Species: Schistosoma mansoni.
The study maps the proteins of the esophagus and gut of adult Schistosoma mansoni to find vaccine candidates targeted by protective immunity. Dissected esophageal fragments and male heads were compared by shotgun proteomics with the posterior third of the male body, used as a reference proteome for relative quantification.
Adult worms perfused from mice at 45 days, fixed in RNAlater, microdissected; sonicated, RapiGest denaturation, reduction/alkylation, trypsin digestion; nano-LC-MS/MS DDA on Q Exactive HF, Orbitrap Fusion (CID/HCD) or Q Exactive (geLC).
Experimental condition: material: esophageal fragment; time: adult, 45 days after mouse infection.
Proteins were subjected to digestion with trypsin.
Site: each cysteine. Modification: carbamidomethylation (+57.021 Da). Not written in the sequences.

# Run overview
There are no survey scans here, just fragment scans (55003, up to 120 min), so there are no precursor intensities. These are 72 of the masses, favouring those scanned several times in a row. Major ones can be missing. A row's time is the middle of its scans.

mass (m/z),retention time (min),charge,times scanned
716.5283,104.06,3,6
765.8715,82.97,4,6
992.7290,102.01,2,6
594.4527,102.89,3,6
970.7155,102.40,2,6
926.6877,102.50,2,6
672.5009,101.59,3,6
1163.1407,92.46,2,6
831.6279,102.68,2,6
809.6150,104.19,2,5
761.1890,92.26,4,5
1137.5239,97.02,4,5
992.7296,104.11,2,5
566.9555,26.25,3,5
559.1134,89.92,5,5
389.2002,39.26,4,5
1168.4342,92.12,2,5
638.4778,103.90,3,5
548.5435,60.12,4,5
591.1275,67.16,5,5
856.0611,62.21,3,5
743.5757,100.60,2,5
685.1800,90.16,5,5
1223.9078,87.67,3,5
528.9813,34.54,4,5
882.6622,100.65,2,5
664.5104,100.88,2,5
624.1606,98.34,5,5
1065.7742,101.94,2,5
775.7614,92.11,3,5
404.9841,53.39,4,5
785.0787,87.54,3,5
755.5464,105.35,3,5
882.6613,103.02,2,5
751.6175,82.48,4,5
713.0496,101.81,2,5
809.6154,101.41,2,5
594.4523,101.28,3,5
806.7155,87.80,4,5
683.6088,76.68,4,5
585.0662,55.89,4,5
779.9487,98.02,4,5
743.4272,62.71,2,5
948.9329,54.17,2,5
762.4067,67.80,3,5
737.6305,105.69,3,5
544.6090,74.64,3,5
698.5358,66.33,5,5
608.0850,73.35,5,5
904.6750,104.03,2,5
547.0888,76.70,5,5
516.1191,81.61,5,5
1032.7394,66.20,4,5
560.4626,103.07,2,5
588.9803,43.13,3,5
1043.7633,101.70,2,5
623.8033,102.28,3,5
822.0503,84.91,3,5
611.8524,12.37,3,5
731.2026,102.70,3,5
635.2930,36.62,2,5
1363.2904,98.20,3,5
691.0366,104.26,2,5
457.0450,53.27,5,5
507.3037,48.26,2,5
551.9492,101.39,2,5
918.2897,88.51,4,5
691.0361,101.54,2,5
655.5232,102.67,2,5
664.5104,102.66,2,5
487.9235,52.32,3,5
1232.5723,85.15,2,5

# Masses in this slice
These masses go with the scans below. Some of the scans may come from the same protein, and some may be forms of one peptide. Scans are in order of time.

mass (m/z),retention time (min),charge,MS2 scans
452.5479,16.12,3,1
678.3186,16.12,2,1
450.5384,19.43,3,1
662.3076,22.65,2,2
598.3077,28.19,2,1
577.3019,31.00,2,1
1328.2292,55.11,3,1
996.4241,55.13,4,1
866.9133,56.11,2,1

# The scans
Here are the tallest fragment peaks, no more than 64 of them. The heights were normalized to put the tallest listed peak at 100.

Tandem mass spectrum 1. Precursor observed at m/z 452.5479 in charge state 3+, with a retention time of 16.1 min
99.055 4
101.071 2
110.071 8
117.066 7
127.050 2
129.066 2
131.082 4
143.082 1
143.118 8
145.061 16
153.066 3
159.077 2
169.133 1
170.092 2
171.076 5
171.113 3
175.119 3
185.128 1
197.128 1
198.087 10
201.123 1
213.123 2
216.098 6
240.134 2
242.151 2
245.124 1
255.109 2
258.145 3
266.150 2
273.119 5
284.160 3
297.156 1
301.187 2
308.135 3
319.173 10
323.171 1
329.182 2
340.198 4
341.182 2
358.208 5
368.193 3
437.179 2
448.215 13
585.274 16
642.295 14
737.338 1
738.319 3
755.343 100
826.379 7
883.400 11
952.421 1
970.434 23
Peak identities: 175.119 y1 +R, 319.173 y3 +GS, 448.215 y4 +E, 585.274 y5 +H, 642.295 y6 +G, 755.343 y7 +P(ox), 826.379 y8 +A, 883.400 y9 +G, 970.434 y10 +S, 145.061 b2 +GS, 216.098 b3 +A, 273.119 b4 +G, 245.124 y2-NH3, 737.338 y7-H2O, 738.319 y7-NH3, 952.421 y10-H2O, 127.050 b2-H2O, 198.087 b3-H2O, 255.109 b4-H2O, 368.193 b5-H2O, 117.066 a2, 101.071 internal AG-CO, 129.066 internal AG, 131.082 internal SA-CO, 143.082 internal P(ox)G-CO, 143.118 internal GL-CO, 159.077 internal SA, 171.076 internal P(ox)G, 171.113 internal GL, 201.123 internal LS, 240.134 internal GLS-H2O, 242.151 internal AGL, 258.145 internal GLS, 308.135 internal P(ox)GH, 329.182 internal SAGL, 437.179 internal P(ox)GHE, 110.071 Imm-H
Candidate sequences:
1. GSAGLSGAP(ox)GHEGSR, probability 90%

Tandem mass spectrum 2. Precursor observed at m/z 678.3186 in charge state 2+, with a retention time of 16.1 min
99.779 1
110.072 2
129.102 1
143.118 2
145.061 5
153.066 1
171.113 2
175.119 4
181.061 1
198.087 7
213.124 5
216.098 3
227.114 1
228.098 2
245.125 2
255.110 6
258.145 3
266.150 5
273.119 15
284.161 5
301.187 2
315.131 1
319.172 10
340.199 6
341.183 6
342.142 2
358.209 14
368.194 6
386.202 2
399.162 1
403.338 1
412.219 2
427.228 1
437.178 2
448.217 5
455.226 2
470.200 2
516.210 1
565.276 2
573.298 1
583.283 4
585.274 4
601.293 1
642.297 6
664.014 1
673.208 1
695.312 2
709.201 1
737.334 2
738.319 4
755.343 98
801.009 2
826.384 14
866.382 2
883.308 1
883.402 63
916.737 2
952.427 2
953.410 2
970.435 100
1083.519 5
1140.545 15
The same neutral mass as scan 1, in a different charge state and at about the same time. Recurring here: scan 1's y3, y4, y5, y6, y7, y8, y9 and y10.
Peak identities: 175.119 y1 +R, 319.172 y3 +GS, 448.217 y4 +E, 585.274 y5 +H, 642.297 y6 +G, 755.343 y7 +P(ox), 826.384 y8 +A, 883.402 y9 +G, 970.435 y10 +S, 1083.519 y11 +L, 1140.545 y12 +G, 145.061 b2 +GS, 216.098 b3 +A, 273.119 b4 +G, 386.202 b5 +L, 601.293 b8 +SGA, 245.125 y2-NH3, 737.334 y7-H2O, 738.319 y7-NH3, 866.382 y9-NH3, 952.427 y10-H2O, 953.410 y10-NH3, 198.087 b3-H2O, 255.110 b4-H2O, 368.194 b5-H2O, 455.226 b6-H2O, 583.283 b8-H2O, 358.209 a5, 573.298 a8, 143.118 internal GL-CO, 171.113 internal GL, 258.145 internal GLS, 437.178 internal P(ox)GHE, 110.072 Imm-H
Candidate sequences:
1. GSAGLSGAP(ox)GHEGSR, probability 90%

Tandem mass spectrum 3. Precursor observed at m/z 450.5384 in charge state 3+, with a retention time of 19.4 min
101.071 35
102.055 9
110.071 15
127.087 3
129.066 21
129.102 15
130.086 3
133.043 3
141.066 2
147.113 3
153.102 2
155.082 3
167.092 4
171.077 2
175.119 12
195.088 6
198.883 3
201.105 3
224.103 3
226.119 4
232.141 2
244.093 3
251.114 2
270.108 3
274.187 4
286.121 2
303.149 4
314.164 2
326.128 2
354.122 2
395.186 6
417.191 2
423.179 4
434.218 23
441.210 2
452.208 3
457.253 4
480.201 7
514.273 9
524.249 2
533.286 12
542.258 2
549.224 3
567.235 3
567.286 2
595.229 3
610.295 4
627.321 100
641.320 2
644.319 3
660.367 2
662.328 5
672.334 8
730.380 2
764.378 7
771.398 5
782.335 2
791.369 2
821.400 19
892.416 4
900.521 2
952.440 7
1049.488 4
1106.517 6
Peak identities: 175.119 y1 +R, 232.141 y2 +G, 457.253 y4 +PQ, 514.273 y5 +G, 627.321 y6 +P(ox), 314.164 y6^2+, 764.378 y7 +H, 821.400 y8 +G, 952.440 y9 +M, 1049.488 y10 +P, 1106.517 y11 +G, 129.066 b2 +GA, 244.093 b3 +D, 610.295 y6-NH3, 101.071 a2, 127.087 internal GP-CO, 155.082 internal GP, 167.092 internal GH-CO, 171.077 internal P(ox)G, 195.088 internal GH, 226.119 internal PQ, 251.114 internal HP(ox), 270.108 internal DGP, 286.121 internal GPM, 326.128 internal MGH, 423.179 internal PMGH, 110.071 Imm-H
Candidate sequences:
1. GADGPMGHP(ox)GPQGR, probability 99%

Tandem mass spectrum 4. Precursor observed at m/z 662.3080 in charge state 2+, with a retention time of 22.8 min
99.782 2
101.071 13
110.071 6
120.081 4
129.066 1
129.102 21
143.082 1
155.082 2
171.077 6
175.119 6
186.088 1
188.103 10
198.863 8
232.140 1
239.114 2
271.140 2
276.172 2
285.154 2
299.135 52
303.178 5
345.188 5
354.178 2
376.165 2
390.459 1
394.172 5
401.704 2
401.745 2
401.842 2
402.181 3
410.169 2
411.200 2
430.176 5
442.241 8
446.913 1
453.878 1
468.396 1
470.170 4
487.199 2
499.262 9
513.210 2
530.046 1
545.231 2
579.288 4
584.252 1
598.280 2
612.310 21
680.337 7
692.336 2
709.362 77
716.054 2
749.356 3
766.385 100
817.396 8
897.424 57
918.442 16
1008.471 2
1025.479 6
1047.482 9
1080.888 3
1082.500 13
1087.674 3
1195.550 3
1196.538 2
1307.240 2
Peak identities: 175.119 y1 +R, 232.140 y2 +G, 345.188 y3 +P(ox), 442.241 y4 +P, 499.262 y5 +G, 612.310 y6 +P(ox), 709.362 y7 +P, 766.385 y8 +G, 897.424 y9 +M, 1025.479 y10 +Q, 1082.500 y11 +G, 1195.550 y12 +P(ox), 598.280 y12^2+, 129.066 b2 +GA, 299.135 b4 +P(ox)G, 692.336 y7-NH3, 749.356 y8-NH3, 410.169 b5-NH3, 101.071 a2, 271.140 a4, 143.082 internal P(ox)G-CO, 155.082 internal GP, 171.077 internal P(ox)G, 186.088 internal GQ, 430.176 internal P(ox)GQM, 487.199 internal P(ox)GQMG, 584.252 internal P(ox)GQMGP
Candidate sequences:
1. GAP(ox)GQMGPP(ox)GPP(ox)GR, probability 90%

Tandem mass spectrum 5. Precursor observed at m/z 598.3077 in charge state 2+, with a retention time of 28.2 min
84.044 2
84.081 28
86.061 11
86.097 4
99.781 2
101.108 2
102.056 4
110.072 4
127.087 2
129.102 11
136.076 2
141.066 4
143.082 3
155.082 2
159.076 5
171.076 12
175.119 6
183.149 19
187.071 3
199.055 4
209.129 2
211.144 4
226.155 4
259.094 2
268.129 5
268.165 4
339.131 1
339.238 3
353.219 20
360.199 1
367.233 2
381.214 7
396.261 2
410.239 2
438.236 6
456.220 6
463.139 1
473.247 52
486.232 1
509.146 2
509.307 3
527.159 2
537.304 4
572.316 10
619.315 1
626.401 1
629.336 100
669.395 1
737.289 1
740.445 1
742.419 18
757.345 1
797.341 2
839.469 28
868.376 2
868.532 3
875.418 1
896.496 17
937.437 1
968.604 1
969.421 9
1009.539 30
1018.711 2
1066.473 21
Peak identities: 175.119 y1 +R, 360.199 y3 +GQ, 473.247 y4 +P(ox), 572.316 y5 +V, 629.336 y6 +G, 742.419 y7 +I, 839.469 y8 +P, 896.496 y9 +G, 1009.539 y10 +P(ox), 187.071 b2 +GE, 456.220 y4-NH3, 339.131 b4-H2O, 875.418 b10-H2O, 159.076 a2, 127.087 internal GP-CO, 143.082 internal P(ox)G-CO, 155.082 internal GP, 171.076 internal P(ox)G, 183.149 internal PI-CO, 211.144 internal PI, 268.129 internal P(ox)GP, 268.165 internal GPI, 367.233 internal PIGV, 381.214 internal P(ox)GPI, 438.236 internal P(ox)GPIG, 537.304 internal P(ox)GPIGV, 84.044 Imm-E-H2O, 86.097 Imm-L/I, 102.056 Imm-E
Candidate sequences:
1. GEP(ox)GPIGVP(ox)GQR, probability 90%

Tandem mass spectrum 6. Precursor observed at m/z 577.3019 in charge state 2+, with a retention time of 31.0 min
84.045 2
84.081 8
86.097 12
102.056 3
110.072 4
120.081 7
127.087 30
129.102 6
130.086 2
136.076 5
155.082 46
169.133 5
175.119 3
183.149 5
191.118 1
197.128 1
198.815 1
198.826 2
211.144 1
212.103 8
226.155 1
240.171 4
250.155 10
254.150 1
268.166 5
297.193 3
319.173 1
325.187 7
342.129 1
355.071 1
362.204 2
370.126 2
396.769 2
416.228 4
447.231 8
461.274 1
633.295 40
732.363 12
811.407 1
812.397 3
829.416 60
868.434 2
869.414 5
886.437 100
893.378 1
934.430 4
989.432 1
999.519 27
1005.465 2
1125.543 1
Peak identities: 175.119 y1 +R, 319.173 y3 +GS, 447.231 y4 +Q, 633.295 y6 +GE, 732.363 y7 +V, 829.416 y8 +P, 886.437 y9 +G, 999.519 y10 +L, 155.082 b2 +GP, 268.166 b3 +L, 325.187 b4 +G, 811.407 y8-H2O, 812.397 y8-NH3, 868.434 y9-H2O, 869.414 y9-NH3, 250.155 b3-H2O, 127.087 a2, 240.171 a3, 297.193 a4, 169.133 internal PV-CO, 183.149 internal PL-CO, 197.128 internal PV, 211.144 internal PL, 254.150 internal GPV, 84.045 Imm-E-H2O, 86.097 Imm-L/I, 102.056 Imm-E
Candidate sequences:
1. GPLGPVGEQGSR, probability 99%

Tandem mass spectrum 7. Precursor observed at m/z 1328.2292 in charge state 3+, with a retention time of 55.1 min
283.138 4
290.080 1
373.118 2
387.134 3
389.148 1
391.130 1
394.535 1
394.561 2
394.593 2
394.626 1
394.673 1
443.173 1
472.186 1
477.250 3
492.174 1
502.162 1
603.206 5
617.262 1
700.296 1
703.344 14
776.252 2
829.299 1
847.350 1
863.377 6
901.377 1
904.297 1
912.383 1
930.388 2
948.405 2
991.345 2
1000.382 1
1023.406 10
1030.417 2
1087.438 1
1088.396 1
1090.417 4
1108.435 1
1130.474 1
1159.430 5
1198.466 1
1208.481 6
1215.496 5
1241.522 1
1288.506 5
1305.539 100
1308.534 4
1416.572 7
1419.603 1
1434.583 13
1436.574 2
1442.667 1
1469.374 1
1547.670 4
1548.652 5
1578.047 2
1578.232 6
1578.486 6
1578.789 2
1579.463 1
Peak identities: 477.250 y4, 703.344 y6 +PE, 863.377 y7 +C, 1023.406 y8 +C, 1208.481 y10 +GQ, 1305.539 y11 +P, 1434.583 y12 +E, 617.262 b5, 847.350 b7 +TE, 948.405 b8 +T, 1108.435 b9 +C, 1419.603 b12 +PTL, 1547.670 b13 +Q, 1416.572 y12-H2O, 700.296 b6-H2O, 930.388 b8-H2O, 1090.417 b9-H2O, 1288.506 b11-H2O, 283.138 internal PGQ, 290.080 internal CE, 373.118 internal CET-H2O, 387.134 internal CPE, 389.148 internal VCE, 391.130 internal CET, 443.173 internal PGQC, 492.174 internal TETC, 603.206 internal PGQCC
Candidate sequences:
1. EVVCETETCPTLQCGEDEGQLLEPGQCCPECVAK, probability 90%

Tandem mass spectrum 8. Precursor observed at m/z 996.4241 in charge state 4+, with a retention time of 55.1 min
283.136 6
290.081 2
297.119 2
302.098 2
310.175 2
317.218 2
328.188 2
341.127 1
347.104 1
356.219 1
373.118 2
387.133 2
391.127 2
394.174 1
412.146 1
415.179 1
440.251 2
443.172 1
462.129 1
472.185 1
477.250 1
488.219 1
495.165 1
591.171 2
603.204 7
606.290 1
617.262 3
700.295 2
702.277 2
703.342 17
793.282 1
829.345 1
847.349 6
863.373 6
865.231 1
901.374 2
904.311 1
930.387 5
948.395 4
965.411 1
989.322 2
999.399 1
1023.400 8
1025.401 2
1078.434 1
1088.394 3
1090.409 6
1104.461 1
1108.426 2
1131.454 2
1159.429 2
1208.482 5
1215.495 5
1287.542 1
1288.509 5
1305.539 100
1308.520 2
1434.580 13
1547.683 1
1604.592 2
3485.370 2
The same neutral mass as scan 7, in a different charge state and at about the same time. Shared peaks include that scan's b13, y4, y6, y7, y8, y10, y11 and y12.
Peak identities: 317.218 y3 +VAK, 477.250 y4 +C, 606.290 y5 +E, 703.342 y6 +P, 863.373 y7 +C, 1023.400 y8 +C, 1208.482 y10 +GQ, 1305.539 y11 +P, 1434.580 y12 +E, 328.188 b3 +EVV, 488.219 b4 +C, 617.262 b5 +E, 847.349 b7 +TE, 948.395 b8 +T, 1108.426 b9 +C, 1547.683 b13, 1287.542 y11-H2O, 310.175 b3-H2O, 700.295 b6-H2O, 829.345 b7-H2O, 930.387 b8-H2O, 1090.409 b9-H2O, 1288.509 b11-H2O, 290.081 internal CE, 302.098 internal GED, 347.104 internal CGE, 356.219 internal LLE, 373.118 internal CET-H2O, 387.133 internal CPE, 391.127 internal CET, 440.251 internal PTLQ, 443.172 internal PGQC, 462.129 internal CGED, 603.204 internal PGQCC
Candidate sequences:
1. EVVCETETCPTLQCGEDEGQLLEPGQCCPECVAK, probability 90%

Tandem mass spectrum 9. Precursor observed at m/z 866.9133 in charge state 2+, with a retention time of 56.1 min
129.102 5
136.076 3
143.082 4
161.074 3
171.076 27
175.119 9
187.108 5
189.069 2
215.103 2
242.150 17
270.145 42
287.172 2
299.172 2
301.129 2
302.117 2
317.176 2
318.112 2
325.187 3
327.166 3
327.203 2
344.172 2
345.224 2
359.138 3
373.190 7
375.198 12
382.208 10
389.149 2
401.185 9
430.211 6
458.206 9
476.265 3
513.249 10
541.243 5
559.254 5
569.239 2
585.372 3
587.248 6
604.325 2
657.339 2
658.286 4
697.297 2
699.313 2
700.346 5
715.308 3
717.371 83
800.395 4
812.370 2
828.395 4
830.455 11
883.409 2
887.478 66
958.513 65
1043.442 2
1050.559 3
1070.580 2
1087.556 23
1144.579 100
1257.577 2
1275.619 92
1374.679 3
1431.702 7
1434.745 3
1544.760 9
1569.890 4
Peak identities: 175.119 y1 +R, 345.224 y3 +GL, 717.371 y7, 830.455 y8 +L, 887.478 y9 +G, 958.513 y10 +A, 1087.556 y11 +E, 1144.579 y12 +G, 1275.619 y13 +M, 1374.679 y14 +V, 1431.702 y15 +G, 302.117 b3 +GM(ox)P, 359.138 b4 +G, 458.206 b5 +V, 700.346 y7-NH3, 430.211 a5, 161.074 internal MG-CO, 189.069 internal MG, 242.150 internal AGL, 318.112 internal MGE, 325.187 internal GLPG, 389.149 internal MGEA, 401.185 internal M(ox)PGV
Candidate sequences:
1. GM(ox)PGVMGEAGLPGAM(ox)GLR, probability 50%
2. GMP(ox)GVMGEAGLPGAM(ox)GLR, probability 25%
3. GM(ox)PGVMGEAGLP(ox)GAMGLR, probability 20%
4. GMP(ox)GVMGEAGLP(ox)GAMGLR, probability 10%

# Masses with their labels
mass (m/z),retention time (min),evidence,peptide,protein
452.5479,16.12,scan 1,GSAGLSGAP(ox)GHEGSR,Putative collagen alpha-1(V) chain (A0A3Q0KS63)
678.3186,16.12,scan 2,GSAGLSGAP(ox)GHEGSR,Putative collagen alpha-1(V) chain (A0A3Q0KS63)
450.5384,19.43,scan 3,GADGPMGHP(ox)GPQGR,Putative collagen alpha-1(V) chain (A0A3Q0KS63)
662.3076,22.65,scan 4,GAP(ox)GQMGPP(ox)GPP(ox)GR,Putative collagen alpha-1(V) chain (A0A3Q0KS63)
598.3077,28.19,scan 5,GEP(ox)GPIGVP(ox)GQR,Putative collagen alpha-1(V) chain (A0A3Q0KS63)
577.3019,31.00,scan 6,GPLGPVGEQGSR,Putative collagen alpha-1(V) chain (A0A3Q0KS63)
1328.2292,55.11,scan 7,EVVCETETCPTLQCGEDEGQLLEPGQCCPECVAK,Putative collagen alpha-1(V) chain (A0A3Q0KS63)
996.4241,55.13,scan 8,EVVCETETCPTLQCGEDEGQLLEPGQCCPECVAK,Putative collagen alpha-1(V) chain (A0A3Q0KS63)
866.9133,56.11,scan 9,GM(ox)PGVMGEAGLPGAM(ox)GLR (site uncertain),Putative collagen alpha-1(V) chain (A0A3Q0KS63)

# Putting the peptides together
- Scans 1, 2, 3, 4, 5, 6, 7, 8 and 9: 7 peptides of Putative collagen alpha-1(V) chain (A0A3Q0KS63). These scans cover residues 31-64, 247-264, 457-468, 472-486, 679-692 and 751-776 of its 1540 residues.